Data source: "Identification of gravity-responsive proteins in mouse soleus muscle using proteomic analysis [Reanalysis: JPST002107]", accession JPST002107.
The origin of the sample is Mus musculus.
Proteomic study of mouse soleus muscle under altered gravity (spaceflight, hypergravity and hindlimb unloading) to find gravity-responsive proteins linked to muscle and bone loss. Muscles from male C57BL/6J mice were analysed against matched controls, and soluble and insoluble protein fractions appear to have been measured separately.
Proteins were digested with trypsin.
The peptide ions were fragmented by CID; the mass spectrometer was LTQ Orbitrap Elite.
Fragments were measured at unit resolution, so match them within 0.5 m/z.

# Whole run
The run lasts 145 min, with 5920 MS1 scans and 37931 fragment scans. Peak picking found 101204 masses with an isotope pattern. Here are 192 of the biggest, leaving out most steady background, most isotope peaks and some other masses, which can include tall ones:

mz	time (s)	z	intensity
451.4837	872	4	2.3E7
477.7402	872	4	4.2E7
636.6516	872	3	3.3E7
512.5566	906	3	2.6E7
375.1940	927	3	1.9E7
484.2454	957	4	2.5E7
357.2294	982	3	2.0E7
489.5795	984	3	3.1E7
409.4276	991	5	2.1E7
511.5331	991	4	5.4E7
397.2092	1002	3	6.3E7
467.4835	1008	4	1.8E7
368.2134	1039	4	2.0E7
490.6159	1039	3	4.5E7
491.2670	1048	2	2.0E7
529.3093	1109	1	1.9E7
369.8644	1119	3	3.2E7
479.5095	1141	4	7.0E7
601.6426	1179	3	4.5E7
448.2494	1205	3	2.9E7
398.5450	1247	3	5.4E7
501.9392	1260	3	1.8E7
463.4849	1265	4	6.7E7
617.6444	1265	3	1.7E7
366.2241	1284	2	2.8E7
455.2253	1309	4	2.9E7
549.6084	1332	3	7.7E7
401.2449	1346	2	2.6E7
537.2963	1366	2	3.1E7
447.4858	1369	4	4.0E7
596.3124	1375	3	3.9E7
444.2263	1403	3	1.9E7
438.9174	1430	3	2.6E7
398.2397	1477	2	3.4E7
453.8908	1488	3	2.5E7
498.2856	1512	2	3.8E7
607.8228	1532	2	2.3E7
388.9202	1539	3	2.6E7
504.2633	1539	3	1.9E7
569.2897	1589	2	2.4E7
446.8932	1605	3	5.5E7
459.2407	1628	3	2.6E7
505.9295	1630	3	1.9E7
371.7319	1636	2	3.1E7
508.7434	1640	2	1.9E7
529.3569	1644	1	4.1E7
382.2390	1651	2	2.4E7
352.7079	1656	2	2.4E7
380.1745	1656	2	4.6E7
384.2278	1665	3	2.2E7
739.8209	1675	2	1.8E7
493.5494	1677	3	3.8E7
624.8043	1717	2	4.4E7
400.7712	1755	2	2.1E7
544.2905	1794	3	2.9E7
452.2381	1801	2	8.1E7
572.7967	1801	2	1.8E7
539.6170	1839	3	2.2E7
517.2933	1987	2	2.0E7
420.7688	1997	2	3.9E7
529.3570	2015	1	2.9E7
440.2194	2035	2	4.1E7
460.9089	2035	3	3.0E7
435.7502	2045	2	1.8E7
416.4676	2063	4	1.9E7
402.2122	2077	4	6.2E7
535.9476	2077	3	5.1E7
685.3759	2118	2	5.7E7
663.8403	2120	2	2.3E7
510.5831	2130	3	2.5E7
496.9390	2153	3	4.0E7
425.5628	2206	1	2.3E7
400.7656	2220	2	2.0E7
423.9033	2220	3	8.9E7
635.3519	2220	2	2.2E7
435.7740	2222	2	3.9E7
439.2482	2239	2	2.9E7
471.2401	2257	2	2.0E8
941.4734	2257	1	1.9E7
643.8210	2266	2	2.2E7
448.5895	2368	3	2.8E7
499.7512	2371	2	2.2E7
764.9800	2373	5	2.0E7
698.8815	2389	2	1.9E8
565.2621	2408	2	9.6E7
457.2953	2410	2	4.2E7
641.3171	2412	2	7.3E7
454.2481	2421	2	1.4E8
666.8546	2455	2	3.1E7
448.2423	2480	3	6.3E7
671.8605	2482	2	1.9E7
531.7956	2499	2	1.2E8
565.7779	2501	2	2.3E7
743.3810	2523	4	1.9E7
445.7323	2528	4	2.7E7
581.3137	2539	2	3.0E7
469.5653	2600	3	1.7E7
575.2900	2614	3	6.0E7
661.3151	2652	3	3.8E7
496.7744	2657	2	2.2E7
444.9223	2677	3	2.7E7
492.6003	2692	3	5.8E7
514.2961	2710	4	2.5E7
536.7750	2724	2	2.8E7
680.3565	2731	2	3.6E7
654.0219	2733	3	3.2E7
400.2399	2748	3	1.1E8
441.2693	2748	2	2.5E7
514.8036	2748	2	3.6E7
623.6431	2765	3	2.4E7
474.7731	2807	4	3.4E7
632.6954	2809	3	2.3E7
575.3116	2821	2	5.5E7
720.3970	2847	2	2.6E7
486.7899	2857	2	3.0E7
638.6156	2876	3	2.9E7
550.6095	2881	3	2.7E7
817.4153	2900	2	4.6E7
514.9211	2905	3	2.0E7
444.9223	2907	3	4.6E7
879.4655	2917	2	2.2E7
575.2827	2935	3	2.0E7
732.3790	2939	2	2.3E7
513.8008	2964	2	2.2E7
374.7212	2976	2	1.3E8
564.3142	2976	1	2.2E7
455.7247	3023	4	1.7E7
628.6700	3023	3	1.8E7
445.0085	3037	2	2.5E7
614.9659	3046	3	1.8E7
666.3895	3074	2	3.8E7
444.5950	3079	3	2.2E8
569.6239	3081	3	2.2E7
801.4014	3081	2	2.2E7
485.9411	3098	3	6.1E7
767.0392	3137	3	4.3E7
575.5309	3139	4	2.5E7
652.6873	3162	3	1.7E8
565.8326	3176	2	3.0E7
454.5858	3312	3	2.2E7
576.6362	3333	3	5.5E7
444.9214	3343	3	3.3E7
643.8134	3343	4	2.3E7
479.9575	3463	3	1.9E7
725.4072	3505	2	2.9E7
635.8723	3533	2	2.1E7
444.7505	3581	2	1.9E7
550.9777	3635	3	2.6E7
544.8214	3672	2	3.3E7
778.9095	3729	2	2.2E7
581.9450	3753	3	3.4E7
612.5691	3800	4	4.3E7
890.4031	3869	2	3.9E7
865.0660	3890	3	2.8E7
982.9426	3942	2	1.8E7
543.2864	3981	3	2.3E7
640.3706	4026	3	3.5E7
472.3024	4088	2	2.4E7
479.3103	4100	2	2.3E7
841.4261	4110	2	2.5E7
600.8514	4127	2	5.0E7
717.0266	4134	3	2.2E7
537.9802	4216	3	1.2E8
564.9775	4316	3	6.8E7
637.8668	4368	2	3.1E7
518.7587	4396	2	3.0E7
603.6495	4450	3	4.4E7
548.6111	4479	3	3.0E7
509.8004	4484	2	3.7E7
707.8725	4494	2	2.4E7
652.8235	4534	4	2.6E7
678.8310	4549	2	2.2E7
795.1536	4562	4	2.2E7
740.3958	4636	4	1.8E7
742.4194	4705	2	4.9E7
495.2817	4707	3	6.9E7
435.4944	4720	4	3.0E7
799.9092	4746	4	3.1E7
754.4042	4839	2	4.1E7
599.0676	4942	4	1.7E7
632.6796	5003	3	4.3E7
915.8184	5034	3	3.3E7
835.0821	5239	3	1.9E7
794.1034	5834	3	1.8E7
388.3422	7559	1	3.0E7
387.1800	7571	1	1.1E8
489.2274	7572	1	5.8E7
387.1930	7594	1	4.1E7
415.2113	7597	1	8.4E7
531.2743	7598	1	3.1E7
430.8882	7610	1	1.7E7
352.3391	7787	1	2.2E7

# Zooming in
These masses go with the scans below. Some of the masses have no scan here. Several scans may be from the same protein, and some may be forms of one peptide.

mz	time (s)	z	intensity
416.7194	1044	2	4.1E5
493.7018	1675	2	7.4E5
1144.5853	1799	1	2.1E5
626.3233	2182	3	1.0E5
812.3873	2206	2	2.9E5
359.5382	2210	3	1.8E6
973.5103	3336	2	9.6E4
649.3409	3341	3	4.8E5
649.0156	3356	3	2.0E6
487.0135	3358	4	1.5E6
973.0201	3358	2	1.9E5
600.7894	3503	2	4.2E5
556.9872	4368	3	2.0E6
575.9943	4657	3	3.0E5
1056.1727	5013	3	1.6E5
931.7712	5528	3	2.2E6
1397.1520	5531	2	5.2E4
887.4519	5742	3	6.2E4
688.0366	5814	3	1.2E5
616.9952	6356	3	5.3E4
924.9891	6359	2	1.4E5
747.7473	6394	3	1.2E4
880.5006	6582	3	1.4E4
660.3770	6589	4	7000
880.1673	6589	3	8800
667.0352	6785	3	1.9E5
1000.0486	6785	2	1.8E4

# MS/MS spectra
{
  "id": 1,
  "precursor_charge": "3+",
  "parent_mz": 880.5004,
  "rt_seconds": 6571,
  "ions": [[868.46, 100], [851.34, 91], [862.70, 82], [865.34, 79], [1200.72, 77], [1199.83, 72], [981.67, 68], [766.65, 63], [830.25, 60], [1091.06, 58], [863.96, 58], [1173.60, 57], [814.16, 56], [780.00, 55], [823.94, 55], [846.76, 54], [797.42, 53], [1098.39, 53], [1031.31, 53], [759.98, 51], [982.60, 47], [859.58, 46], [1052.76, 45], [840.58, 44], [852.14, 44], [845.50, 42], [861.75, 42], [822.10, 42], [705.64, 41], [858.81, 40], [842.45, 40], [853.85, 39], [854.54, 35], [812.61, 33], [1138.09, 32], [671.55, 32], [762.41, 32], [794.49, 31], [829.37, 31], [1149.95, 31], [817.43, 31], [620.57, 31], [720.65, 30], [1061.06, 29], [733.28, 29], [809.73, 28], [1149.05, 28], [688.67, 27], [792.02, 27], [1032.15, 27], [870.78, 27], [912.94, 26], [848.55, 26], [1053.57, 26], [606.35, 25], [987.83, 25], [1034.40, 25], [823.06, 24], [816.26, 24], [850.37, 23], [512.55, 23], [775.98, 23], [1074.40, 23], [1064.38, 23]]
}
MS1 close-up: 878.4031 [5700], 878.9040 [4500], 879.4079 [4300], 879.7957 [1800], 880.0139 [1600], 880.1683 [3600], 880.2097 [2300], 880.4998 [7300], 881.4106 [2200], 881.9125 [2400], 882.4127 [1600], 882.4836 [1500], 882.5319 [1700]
Proposed peptide: IVEAVKKLDQDTVFALANYILFK picked at isotope +1 75%; alternatively IVEAVKKLDQ[Deamidated]DTVFALANYILFK 10%; alternatively another sequence or form 15%
Deamidation and a 13C precursor both add about 1 Da.
From: Alpha-1-antitrypsin 1-3 (Serpina1c, Q00896) (or a close relative)
What each peak is for the first candidate: y7 = 868.46, y10 = 1199.83, y8 = 981.67, b21++ = 1173.60, y6 = 797.42, y8 isotope = 982.60, y9 = 1052.76, y14++ = 822.10, b11++ = 620.57, b13++ = 720.65, y21+++ = 809.73, y20++ = 1149.05, y15-H2O++ = 870.78, b17-H2O++ or b17-NH3++ = 912.94, y9 isotope = 1053.57, b5 = 512.55, y18++ = 1064.38

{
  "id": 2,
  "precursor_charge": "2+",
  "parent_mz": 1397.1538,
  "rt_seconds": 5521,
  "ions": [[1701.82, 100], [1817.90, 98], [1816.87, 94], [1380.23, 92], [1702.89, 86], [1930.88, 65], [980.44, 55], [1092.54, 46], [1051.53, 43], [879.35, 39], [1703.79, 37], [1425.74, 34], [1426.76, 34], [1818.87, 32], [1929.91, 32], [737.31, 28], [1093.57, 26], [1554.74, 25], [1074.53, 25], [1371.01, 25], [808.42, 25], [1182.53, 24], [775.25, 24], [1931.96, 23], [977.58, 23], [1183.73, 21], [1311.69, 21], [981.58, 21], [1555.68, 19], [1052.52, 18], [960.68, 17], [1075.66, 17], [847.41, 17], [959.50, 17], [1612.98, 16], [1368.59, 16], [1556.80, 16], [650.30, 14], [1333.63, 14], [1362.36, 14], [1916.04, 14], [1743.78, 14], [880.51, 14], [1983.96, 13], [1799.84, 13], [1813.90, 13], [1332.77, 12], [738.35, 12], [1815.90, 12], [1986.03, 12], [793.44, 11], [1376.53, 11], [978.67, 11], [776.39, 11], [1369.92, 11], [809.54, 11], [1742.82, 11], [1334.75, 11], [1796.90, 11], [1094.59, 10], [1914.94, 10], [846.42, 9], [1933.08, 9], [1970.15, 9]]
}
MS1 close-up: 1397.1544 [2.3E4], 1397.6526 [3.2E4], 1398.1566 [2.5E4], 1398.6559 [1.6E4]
Proposed peptide: EKLC[Carbamidomethyl]YVALDFENEMATAASSSSLEK 99%
From: Actin, alpha skeletal muscle (Acta1, P68134) (or a close relative)
What each peak is: y16 = 1701.82, y17 isotope = 1817.90, y17 = 1816.87, y16 isotope = 1702.89, y10 = 980.44, b9 = 1092.54, y11 = 1051.53, y9 = 879.35, y14 = 1425.74, y14 isotope = 1426.76, y18 = 1929.91, y7 = 737.31, b9 isotope = 1093.57, y15 = 1554.74, b9-H2O = 1074.53, y8 = 808.42, y12 = 1182.53, b6-H2O = 775.25, b8 = 977.58, y13 = 1311.69, y10 isotope = 981.58, y15 isotope = 1555.68, y11 isotope = 1052.52, b8-NH3 = 960.68, b7-NH3 = 847.41, b8-H2O = 959.50, b11 = 1368.59, y6 = 650.30, b16 isotope = 1916.04, b14 isotope = 1743.78, y9 isotope = 880.51, y19-NH3 = 1983.96, y17-NH3 = 1799.84, b15 = 1813.90, y24++ = 1332.77, y7 isotope = 738.35, b17 = 1986.03, b6 = 793.44, b8 isotope = 978.67, y8 isotope = 809.54, b14 = 1742.82, b15-NH3 = 1796.90, b16 = 1914.94, b7-H2O = 846.42

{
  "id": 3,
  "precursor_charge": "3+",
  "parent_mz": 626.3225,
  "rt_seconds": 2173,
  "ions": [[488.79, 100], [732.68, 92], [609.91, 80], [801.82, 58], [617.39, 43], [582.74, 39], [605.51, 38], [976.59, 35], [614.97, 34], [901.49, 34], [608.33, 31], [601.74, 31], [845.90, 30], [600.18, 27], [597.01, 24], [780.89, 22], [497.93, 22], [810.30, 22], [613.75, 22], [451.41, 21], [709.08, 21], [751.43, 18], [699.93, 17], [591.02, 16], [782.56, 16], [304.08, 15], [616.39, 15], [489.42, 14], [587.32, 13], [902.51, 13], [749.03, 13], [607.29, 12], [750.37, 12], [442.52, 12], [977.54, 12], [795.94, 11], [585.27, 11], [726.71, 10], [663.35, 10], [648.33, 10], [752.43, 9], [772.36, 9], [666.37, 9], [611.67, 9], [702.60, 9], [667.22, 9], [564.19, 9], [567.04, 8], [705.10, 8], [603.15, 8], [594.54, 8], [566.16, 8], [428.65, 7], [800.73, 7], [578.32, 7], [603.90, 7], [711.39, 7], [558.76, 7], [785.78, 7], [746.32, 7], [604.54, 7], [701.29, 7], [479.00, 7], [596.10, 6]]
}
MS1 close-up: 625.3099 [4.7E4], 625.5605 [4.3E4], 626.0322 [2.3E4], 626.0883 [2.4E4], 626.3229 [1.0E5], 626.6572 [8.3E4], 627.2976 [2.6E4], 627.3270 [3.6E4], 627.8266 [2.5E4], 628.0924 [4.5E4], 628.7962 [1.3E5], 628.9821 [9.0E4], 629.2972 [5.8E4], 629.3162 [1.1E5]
Proposed peptide: SKKVEEAEPEEFVVEK 30%; alternatively KIFVQKC[Carbamidomethyl]AQC[Carbamidomethyl]HTVEK picked at isotope +1 25%; alternatively another sequence or form 45%
What each peak is for the first candidate: y8++ = 488.79, b14++ = 801.82, y8 = 976.59, b8 = 901.49, b8++ = 451.41, b8 isotope = 902.51, y6 = 750.37, y8 isotope = 977.54, b7 = 772.36, b12++ = 702.60, b10++ = 564.19, b6 = 701.29

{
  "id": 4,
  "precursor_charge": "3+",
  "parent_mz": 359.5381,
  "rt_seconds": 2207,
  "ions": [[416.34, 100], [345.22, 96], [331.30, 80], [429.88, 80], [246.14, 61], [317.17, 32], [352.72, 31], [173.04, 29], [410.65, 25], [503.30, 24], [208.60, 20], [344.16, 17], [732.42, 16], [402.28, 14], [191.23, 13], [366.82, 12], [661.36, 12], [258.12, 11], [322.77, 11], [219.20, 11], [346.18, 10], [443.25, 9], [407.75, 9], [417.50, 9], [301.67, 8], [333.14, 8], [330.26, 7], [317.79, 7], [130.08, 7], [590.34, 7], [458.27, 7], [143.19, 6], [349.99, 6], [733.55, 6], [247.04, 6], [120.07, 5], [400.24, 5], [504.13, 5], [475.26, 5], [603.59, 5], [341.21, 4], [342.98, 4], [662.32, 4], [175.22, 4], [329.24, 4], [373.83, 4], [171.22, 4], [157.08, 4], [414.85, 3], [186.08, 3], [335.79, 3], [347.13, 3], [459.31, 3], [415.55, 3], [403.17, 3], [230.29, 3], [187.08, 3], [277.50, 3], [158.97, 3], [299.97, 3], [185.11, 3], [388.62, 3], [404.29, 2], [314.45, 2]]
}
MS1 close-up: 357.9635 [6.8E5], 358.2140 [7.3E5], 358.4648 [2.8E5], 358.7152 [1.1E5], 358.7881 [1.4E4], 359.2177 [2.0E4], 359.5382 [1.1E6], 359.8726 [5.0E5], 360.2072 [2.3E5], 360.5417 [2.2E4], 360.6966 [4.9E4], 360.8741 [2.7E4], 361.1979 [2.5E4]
Proposed peptide: RMKSGTAAVR 99%
From: Isoform 2 of Phosphatase and actin regulator 3 (Phactr3, Q8BYK5-2)
What each peak is: y4 or b3 = 416.34, y3 = 345.22, b6++ or y7++ = 331.30, y3++ = 173.04, b4 = 503.30, b3++ or y4++ = 208.60, b7 = 732.42, b8++ = 402.28, b7++ = 366.82, y7 or b6 = 661.36, b9+++ or y9-H2O+++ = 301.67, b7 isotope = 733.55, b4 isotope = 504.13, y1 = 175.22, y1-H2O = 157.08

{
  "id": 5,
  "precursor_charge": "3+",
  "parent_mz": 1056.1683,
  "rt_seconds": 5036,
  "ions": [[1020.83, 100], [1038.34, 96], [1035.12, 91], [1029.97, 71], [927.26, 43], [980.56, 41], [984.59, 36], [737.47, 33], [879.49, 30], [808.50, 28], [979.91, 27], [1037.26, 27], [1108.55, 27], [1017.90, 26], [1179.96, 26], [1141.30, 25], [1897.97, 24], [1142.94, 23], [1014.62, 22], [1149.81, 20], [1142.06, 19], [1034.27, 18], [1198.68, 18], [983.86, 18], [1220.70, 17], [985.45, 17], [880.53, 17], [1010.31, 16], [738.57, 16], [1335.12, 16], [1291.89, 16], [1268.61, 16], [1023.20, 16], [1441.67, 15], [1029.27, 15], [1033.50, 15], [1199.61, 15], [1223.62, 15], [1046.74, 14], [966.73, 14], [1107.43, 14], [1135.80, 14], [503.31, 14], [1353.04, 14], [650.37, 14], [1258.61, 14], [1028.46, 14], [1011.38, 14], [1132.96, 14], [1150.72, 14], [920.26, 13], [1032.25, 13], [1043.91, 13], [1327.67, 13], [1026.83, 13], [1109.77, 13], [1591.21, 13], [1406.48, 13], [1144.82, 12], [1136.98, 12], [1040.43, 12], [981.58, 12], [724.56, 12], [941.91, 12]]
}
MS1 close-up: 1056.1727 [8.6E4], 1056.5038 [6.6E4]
Proposed peptide: DIKEKLC[Carbamidomethyl]YVALDFENEM[Oxidation]ATAASSSSLEK picked at isotope +1 55%; alternatively DIKEKLC[Carbamidomethyl]YVALDFEN[Deamidated]EM[Oxidation]ATAASSSSLEK 20%; alternatively another sequence or form 25%
Deamidation and a 13C precursor both add about 1 Da.
From: Actin, alpha skeletal muscle (Acta1, P68134) (or a close relative), if the peptide is right
What each peak is for the first candidate: y10 = 980.56, b16++ = 984.59, y7 = 737.47, y9 = 879.49, y8 = 808.50, y26+++ = 979.91, y27+++ = 1017.90, b20++ = 1179.96, b9 = 1149.81, y12 = 1198.68, b10 = 1220.70, y9 isotope = 880.53, y7 isotope = 738.57, y14 = 1441.67, b8-NH3 or y11-H2O = 1033.50, y12 isotope = 1199.61, y6 = 650.37, b22++ = 1258.61, b9 isotope = 1150.72, b15++ = 920.26, y13 = 1327.67, y10 isotope = 981.58

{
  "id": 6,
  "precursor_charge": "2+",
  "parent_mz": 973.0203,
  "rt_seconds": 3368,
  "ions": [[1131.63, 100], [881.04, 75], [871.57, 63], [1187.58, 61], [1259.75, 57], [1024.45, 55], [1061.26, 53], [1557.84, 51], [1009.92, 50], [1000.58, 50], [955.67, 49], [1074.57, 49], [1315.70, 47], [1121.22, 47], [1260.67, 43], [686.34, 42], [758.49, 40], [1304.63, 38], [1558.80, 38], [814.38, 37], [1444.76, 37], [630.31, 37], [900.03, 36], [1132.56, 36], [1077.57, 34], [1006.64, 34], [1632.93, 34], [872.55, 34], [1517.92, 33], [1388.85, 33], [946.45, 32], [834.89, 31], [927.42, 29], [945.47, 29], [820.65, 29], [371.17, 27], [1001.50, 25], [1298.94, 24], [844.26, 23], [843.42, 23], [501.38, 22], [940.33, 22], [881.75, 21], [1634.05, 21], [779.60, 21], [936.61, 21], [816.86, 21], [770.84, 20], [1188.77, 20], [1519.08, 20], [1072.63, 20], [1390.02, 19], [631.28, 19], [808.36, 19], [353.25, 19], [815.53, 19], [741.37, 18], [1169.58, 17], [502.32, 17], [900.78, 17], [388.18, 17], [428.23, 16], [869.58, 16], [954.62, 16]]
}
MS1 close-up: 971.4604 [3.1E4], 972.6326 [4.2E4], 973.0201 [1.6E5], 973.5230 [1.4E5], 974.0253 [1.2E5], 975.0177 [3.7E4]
Proposed peptide: ALKDEEKMELQEIQLK 99%
From: Tropomyosin alpha-3 chain (Tpm3, P21107)
What each peak is: y9 = 1131.63, y14++ = 881.04, y7 = 871.57, b10 = 1187.58, y10 = 1259.75, b13 = 1557.84, y8 = 1000.58, b9 = 1074.57, b11 = 1315.70, y10 isotope = 1260.67, b6 = 686.34, y6 = 758.49, b13 isotope = 1558.80, b7 = 814.38, b12 = 1444.76, y5 or y10++ = 630.31, b15++ = 900.03, y9 isotope = 1132.56, y13 = 1632.93, y7 isotope = 872.55, y12 = 1517.92, y11 = 1388.85, b8-H2O = 927.42, b8 = 945.47, y8 isotope = 1001.50, b14++ = 843.42, y4 = 501.38, y13 isotope = 1634.05, b13++ = 779.60, y13++ = 816.86, b10 isotope = 1188.77, y12 isotope = 1519.08, y11 isotope = 1390.02, b7 isotope = 815.53, y6-NH3 = 741.37, b10-H2O = 1169.58, y3 = 388.18, b4 = 428.23

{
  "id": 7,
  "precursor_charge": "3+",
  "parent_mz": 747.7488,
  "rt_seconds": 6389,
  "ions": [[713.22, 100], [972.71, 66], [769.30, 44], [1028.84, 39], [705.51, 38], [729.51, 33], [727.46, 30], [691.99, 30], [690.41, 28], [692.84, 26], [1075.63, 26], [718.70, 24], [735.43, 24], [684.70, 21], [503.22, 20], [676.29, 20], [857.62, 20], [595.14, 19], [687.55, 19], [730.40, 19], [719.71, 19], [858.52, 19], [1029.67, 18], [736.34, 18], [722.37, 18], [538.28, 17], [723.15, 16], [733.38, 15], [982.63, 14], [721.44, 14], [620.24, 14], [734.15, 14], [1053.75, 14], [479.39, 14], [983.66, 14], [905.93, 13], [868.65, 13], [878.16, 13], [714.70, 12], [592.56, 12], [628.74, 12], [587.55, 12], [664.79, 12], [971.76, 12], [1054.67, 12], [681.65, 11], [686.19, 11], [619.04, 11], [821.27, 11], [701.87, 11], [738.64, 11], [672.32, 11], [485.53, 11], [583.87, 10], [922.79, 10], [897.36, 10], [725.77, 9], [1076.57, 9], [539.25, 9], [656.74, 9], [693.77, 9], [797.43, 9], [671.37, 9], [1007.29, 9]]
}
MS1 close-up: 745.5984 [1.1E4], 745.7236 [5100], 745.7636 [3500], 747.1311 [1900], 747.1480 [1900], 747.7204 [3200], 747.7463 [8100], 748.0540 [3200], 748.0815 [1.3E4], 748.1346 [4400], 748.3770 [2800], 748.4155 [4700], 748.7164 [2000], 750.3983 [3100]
Proposed peptide: K[Carbamidomethyl]LDQDTVFALANYILFKGK 40%; alternatively [Carbamidomethyl]-KLDQDTVFALANYILFKGK 30%; alternatively another sequence or form 30%
Same sequence; the site is what is uncertain.
From: Alpha-1-antitrypsin 1-1 (Serpina1a, P07758) (or a close relative), if the peptide is right
What each peak is for the first candidate: b13++ = 769.30, y18++ = 1028.84, y6 = 705.51, b9 = 1075.63, b7 = 857.62, b10++ = 595.14, b12++ or y6-H2O = 687.55, b9++ = 538.28, y8 = 982.63, y9 = 1053.75, y4 = 479.39, y7 = 868.65, y5 = 592.56, y9 isotope = 1054.67, y10++ = 583.87, b9 isotope = 1076.57

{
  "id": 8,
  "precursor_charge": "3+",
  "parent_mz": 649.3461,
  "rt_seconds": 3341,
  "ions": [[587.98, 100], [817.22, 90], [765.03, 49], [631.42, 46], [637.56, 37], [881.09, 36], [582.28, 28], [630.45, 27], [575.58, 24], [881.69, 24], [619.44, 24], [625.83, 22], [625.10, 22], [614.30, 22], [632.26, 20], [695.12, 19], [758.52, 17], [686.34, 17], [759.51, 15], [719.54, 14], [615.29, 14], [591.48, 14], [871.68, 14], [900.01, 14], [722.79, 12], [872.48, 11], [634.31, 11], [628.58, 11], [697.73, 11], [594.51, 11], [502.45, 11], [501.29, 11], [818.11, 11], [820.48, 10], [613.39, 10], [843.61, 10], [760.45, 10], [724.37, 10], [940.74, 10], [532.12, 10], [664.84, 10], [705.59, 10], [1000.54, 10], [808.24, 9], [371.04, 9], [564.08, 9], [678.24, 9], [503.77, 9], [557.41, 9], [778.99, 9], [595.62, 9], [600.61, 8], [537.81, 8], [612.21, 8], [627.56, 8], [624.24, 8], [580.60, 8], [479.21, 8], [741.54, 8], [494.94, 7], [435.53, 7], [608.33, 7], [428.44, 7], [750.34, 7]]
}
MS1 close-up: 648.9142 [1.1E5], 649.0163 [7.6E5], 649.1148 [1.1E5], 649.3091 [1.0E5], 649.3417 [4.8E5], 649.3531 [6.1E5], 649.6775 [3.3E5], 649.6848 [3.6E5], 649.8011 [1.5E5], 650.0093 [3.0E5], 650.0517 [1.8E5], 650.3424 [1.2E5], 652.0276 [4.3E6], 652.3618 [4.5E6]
Proposed peptide: ALKDEEKMELQEIQLK picked at isotope +1 90%
From: Tropomyosin alpha-3 chain (Tpm3, P21107)
What each peak is: y14+++ = 587.98, y13++ = 817.22, y14++ = 881.09, y5 or y10++ = 630.45, y11++ = 695.12, y6 = 758.52, b6 = 686.34, y7 = 871.68, b15++ = 900.01, b10++ = 594.51, b14++ = 843.61, y8 = 1000.54, b5 = 557.41, b9++ = 537.81, y6-NH3 = 741.54, b4 = 428.44, y12-H2O++ = 750.34

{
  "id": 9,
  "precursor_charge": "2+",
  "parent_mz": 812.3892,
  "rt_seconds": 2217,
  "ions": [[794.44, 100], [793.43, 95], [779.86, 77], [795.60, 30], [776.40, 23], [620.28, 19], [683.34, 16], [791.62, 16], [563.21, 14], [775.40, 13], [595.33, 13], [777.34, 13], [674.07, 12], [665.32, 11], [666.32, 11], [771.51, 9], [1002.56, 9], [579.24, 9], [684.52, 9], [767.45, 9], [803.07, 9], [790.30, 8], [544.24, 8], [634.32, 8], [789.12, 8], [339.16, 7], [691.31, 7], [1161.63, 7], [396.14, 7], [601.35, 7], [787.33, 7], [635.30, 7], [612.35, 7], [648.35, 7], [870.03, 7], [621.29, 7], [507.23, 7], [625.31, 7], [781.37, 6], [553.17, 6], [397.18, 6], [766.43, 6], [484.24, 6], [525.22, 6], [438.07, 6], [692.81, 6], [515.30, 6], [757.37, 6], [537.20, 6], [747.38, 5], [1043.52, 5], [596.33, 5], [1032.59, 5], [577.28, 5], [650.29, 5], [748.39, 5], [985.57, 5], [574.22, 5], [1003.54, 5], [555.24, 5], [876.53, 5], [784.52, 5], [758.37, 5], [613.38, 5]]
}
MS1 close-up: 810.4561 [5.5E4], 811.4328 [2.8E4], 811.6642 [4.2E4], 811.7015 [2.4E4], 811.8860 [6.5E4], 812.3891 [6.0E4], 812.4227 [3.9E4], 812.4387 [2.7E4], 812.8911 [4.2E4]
Proposed peptide: not identified

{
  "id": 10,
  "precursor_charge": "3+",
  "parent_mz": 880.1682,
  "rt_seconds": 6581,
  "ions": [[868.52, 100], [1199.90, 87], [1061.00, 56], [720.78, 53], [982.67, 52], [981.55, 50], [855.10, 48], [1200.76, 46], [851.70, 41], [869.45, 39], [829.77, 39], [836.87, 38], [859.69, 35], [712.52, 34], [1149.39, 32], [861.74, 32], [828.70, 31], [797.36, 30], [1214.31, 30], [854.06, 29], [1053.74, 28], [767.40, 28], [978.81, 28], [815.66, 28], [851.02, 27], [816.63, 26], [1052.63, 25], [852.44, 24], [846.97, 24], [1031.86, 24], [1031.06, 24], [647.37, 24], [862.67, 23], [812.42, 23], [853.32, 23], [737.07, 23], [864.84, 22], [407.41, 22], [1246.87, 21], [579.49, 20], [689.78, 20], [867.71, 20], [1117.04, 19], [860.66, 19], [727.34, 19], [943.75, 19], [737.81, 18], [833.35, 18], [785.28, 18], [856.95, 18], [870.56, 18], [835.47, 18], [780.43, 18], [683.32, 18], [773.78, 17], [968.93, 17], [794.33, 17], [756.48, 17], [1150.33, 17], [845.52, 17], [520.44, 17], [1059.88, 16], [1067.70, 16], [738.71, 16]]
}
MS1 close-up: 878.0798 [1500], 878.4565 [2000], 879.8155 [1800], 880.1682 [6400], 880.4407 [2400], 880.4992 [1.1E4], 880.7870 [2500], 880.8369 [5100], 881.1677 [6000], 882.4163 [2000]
Proposed peptide: IVEAVKKLDQDTVFALANYILFK 90%
From: Alpha-1-antitrypsin 1-3 (Serpina1c, Q00896) (or a close relative)
What each peak is: y7 = 868.52, y10 = 1199.90, b13++ = 720.78, y8 = 981.55, y10 isotope = 1200.76, y7 isotope = 869.45, b15++ = 829.77, y20++ = 1149.39, y6 = 797.36, b18++ = 978.81, y9 = 1052.63, y3 = 407.41, b22++ = 1246.87, b20++ = 1117.04, y6-NH3 = 780.43, y5 = 683.32, b14++ = 794.33, y4 = 520.44

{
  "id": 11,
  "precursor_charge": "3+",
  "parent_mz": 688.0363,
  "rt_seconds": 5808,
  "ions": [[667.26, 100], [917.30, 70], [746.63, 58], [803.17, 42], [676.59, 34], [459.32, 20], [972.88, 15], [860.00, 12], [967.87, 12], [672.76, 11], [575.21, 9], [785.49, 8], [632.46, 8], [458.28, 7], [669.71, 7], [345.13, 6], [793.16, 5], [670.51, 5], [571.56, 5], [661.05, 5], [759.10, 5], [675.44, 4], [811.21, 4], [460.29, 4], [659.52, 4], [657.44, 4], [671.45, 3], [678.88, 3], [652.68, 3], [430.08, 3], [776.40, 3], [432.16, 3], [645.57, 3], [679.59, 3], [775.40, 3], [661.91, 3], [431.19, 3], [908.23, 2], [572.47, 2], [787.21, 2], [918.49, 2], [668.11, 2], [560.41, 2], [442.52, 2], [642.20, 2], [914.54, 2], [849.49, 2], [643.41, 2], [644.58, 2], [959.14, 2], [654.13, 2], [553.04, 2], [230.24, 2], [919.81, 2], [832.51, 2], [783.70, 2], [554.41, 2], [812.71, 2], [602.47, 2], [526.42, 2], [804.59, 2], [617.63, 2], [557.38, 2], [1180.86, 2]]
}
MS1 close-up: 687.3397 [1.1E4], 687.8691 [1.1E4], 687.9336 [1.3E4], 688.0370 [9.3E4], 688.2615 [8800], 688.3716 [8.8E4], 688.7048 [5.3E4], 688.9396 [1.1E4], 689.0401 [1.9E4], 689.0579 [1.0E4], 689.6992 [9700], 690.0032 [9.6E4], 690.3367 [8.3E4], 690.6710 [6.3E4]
Proposed peptide: [Carbamidomethyl]-ATDLLLDDSLVSLFGNRR 35%; alternatively another sequence or form 65%
From: Peroxiredoxin-5, mitochondrial (Prdx5, P99029), if the peptide is right
What each peak is: y16++ = 917.30, y13++ = 746.63, y14++ = 803.17, y17++ = 967.87, y10++ = 575.21, b4 = 458.28, b3 = 345.13, b8 = 914.54, y7 = 849.49

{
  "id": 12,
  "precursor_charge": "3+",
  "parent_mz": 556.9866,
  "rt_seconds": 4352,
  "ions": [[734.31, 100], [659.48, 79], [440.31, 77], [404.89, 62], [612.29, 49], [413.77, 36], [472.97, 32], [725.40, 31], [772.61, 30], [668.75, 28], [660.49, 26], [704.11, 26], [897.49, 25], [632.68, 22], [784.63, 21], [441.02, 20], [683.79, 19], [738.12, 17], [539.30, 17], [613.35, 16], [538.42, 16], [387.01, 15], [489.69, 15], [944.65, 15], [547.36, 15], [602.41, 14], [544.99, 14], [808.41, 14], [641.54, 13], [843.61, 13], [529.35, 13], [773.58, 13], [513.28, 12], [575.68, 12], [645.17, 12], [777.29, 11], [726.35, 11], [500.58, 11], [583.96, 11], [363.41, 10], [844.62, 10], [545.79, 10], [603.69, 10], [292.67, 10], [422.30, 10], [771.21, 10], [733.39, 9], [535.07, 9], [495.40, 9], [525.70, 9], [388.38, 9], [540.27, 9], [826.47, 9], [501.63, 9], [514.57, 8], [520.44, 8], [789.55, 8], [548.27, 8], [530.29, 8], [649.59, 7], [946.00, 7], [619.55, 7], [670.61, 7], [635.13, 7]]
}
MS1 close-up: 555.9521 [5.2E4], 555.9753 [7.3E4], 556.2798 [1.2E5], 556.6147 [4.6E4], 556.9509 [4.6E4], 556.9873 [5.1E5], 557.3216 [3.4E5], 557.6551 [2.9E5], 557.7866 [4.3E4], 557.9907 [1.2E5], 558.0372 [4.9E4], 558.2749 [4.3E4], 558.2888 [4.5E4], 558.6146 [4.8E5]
Proposed peptide: LREAAALGDIREVQK 90%
From: Ankyrin repeat domain-containing protein 40 (Ankrd40, Q5SUE8)
What each peak is: y5 = 659.48, b9-H2O++ = 440.31, b6 = 612.29, y8++ = 472.97, b7 = 725.40, y6 = 772.61, y5 isotope = 660.49, b9 = 897.49, b6 isotope = 613.35, y6++ = 387.01, y8 = 944.65, y9++ = 529.35, y6 isotope = 773.58, b7 isotope = 726.35, b11++ = 583.96, b7++ = 363.41

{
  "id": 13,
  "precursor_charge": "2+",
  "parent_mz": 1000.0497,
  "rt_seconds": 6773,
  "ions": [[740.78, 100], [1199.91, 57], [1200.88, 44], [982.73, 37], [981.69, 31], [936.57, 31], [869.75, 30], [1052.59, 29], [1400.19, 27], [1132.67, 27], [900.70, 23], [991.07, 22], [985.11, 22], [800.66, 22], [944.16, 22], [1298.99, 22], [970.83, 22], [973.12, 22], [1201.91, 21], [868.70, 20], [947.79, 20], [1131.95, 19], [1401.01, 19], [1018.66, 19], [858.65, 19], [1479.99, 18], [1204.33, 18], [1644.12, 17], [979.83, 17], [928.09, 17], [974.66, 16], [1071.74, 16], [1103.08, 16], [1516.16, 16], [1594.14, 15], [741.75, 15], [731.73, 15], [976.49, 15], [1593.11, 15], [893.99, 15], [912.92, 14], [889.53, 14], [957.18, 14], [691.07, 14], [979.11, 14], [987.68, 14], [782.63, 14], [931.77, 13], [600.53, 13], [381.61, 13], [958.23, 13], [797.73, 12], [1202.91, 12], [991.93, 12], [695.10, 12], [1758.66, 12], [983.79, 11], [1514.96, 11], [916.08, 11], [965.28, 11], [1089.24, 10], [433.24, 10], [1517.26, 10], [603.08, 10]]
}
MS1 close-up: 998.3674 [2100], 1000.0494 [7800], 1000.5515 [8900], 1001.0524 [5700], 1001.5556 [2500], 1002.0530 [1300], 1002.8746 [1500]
Compared with scan 10, this peptide measures about 639.40 Da lighter. Recurring here: that scan's y6, y7, y8, y9 and y10.
Proposed peptide: KLDQDTVFALANYILFK 99%
From: Alpha-1-antitrypsin 1-1 (Serpina1a, P07758) (or a close relative)
What each peak is: b13++ = 740.78, y10 = 1199.91, y10 isotope = 1200.88, y8 = 981.69, y9 = 1052.59, y12 = 1400.19, parent-H2O++ = 991.07, b7 = 800.66, y11 = 1298.99, y7 = 868.70, b8 = 947.79, b10 = 1131.95, y12 isotope = 1401.01, b9 = 1018.66, b13 = 1479.99, b14 isotope = 1594.14, b14 = 1593.11, b7-H2O = 782.63, b5 = 600.53, y6 = 797.73, y13 = 1514.96

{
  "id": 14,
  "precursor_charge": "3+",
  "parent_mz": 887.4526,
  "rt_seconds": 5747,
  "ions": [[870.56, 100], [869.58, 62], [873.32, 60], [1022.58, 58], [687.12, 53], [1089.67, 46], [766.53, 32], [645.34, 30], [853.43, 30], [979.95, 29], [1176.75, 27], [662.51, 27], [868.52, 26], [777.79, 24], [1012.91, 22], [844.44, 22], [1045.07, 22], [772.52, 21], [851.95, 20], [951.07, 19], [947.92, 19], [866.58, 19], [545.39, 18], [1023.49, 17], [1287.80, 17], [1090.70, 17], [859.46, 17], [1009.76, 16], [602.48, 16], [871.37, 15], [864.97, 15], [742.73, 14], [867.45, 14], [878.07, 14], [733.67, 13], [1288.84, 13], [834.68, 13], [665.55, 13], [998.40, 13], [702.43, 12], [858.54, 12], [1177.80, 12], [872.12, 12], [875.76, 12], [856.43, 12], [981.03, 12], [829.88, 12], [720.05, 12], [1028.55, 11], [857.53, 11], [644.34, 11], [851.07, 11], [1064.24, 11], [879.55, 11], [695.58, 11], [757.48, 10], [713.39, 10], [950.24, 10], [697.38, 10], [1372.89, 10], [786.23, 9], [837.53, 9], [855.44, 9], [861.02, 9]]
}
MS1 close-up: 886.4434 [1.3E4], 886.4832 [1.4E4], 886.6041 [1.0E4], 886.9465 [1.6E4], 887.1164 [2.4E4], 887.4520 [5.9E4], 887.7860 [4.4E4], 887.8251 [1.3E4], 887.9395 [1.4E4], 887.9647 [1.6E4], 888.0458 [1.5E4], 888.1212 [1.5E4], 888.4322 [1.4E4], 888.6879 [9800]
Proposed peptide: no peptide assigned

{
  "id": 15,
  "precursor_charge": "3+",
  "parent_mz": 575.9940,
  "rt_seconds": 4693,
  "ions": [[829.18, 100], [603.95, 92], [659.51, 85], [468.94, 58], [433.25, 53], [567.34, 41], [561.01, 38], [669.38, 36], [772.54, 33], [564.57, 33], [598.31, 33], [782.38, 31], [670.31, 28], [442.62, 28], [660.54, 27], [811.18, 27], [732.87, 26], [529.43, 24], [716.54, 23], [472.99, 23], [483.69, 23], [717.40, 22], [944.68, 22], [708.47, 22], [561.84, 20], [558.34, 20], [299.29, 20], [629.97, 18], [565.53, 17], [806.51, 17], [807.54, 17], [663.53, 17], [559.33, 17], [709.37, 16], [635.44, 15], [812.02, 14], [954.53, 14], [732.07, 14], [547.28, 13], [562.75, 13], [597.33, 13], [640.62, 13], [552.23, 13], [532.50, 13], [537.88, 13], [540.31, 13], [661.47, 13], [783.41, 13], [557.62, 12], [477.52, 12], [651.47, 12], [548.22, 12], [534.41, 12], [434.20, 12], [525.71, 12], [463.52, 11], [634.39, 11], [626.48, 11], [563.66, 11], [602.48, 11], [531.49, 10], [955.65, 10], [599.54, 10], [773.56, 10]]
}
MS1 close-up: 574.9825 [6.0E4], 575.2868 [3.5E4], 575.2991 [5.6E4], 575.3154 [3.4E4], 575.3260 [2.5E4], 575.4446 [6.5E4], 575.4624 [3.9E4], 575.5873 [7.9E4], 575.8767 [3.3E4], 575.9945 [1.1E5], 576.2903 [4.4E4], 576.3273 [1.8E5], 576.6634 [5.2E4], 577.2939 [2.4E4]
Proposed peptide: not identified

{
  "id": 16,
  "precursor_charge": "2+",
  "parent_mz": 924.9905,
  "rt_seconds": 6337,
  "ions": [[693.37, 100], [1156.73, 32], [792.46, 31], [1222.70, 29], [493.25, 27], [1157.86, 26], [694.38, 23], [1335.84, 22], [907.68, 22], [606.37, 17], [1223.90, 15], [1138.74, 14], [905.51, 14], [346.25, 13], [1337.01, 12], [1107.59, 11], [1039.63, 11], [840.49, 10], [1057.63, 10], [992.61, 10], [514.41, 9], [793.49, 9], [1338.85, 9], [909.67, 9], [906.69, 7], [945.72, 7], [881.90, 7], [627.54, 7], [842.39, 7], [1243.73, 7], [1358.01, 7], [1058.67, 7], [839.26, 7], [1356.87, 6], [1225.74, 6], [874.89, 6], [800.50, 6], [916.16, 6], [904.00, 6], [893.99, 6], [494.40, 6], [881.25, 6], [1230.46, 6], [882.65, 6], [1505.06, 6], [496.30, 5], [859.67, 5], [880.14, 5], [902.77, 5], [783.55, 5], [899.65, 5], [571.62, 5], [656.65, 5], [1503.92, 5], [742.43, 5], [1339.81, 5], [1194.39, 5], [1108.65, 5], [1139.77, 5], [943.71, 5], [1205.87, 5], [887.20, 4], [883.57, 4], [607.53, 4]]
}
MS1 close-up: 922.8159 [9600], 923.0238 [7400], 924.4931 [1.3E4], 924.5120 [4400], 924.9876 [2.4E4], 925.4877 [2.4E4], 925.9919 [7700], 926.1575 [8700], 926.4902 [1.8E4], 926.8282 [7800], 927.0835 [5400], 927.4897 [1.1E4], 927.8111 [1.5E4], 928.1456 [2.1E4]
Proposed peptide: ATDLLLDDSLVSLFGNR 99%
From: Peroxiredoxin-5, mitochondrial (Prdx5, P99029)
What each peak is: y6 = 693.37, b11 = 1156.73, y7 = 792.46, y11 = 1222.70, y4 = 493.25, b11 isotope = 1157.86, y6 isotope = 694.38, y12 = 1335.84, y5 = 606.37, b11-H2O = 1138.74, y8 = 905.51, y3 = 346.25, y12 isotope = 1337.01, y10 = 1107.59, b10-H2O = 1039.63, b8-NH3 = 840.49, b10 = 1057.63, y9 = 992.61, b5 = 514.41, y7 isotope = 793.49, b13-H2O = 1338.85, y8 isotope = 906.69, b6 = 627.54, b12 = 1243.73, b13 isotope = 1358.01, b10 isotope = 1058.67, b13 = 1356.87, b12-H2O = 1225.74, parent-H2O++ = 916.16, y4 isotope = 494.40, b14 isotope = 1505.06, b5-H2O = 496.30, b14 = 1503.92, b7 = 742.43, b13-H2O isotope = 1339.81, y10 isotope = 1108.65, b11-H2O isotope = 1139.77, y5 isotope = 607.53

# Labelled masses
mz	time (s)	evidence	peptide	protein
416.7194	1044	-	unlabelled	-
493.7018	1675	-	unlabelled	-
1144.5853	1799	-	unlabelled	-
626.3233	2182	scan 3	SKKVEEAEPEEFVVEK (only a guess)	-
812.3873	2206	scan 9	unlabelled	-
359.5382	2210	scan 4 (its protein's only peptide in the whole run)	RMKSGTAAVR	Phactr3 (rests on one peptide)
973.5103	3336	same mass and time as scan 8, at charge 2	ALKDEEKMELQEIQLK picked at isotope +1	Tpm3
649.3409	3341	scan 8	ALKDEEKMELQEIQLK picked at isotope +1	Tpm3
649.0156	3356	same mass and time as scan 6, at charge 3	ALKDEEKMELQEIQLK	Tpm3
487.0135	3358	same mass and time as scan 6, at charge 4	ALKDEEKMELQEIQLK	Tpm3
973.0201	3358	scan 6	ALKDEEKMELQEIQLK	Tpm3
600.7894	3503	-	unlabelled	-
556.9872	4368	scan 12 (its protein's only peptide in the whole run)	LREAAALGDIREVQK	Ankrd40 (rests on one peptide)
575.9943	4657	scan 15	unlabelled	-
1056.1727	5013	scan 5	DIKEKLC[Carbamidomethyl]YVALDFENEM[Oxidation]ATAASSSSLEK picked at isotope +1 (uncertain)	Acta1 (or a close relative), if the peptide is right
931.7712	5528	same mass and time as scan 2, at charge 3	EKLC[Carbamidomethyl]YVALDFENEMATAASSSSLEK	Acta1 (or a close relative)
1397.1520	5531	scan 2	EKLC[Carbamidomethyl]YVALDFENEMATAASSSSLEK	Acta1 (or a close relative)
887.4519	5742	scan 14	unlabelled	-
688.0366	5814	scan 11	[Carbamidomethyl]-ATDLLLDDSLVSLFGNRR (only a guess)	Prdx5, if the peptide is right
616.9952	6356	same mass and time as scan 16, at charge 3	ATDLLLDDSLVSLFGNR	Prdx5
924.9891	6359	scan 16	ATDLLLDDSLVSLFGNR	Prdx5
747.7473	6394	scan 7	K[Carbamidomethyl]LDQDTVFALANYILFKGK (only a guess)	Serpina1a (or a close relative), if the peptide is right
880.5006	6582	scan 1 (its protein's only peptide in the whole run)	IVEAVKKLDQDTVFALANYILFK picked at isotope +1 (uncertain)	Serpina1c (or a close relative) (rests on one peptide)
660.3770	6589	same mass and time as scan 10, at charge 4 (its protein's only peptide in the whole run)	IVEAVKKLDQDTVFALANYILFK	Serpina1c (or a close relative) (rests on one peptide)
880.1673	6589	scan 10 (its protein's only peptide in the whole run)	IVEAVKKLDQDTVFALANYILFK	Serpina1c (or a close relative) (rests on one peptide)
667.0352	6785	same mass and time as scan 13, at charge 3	KLDQDTVFALANYILFK	Serpina1a (or a close relative)
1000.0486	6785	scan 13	KLDQDTVFALANYILFK	Serpina1a (or a close relative)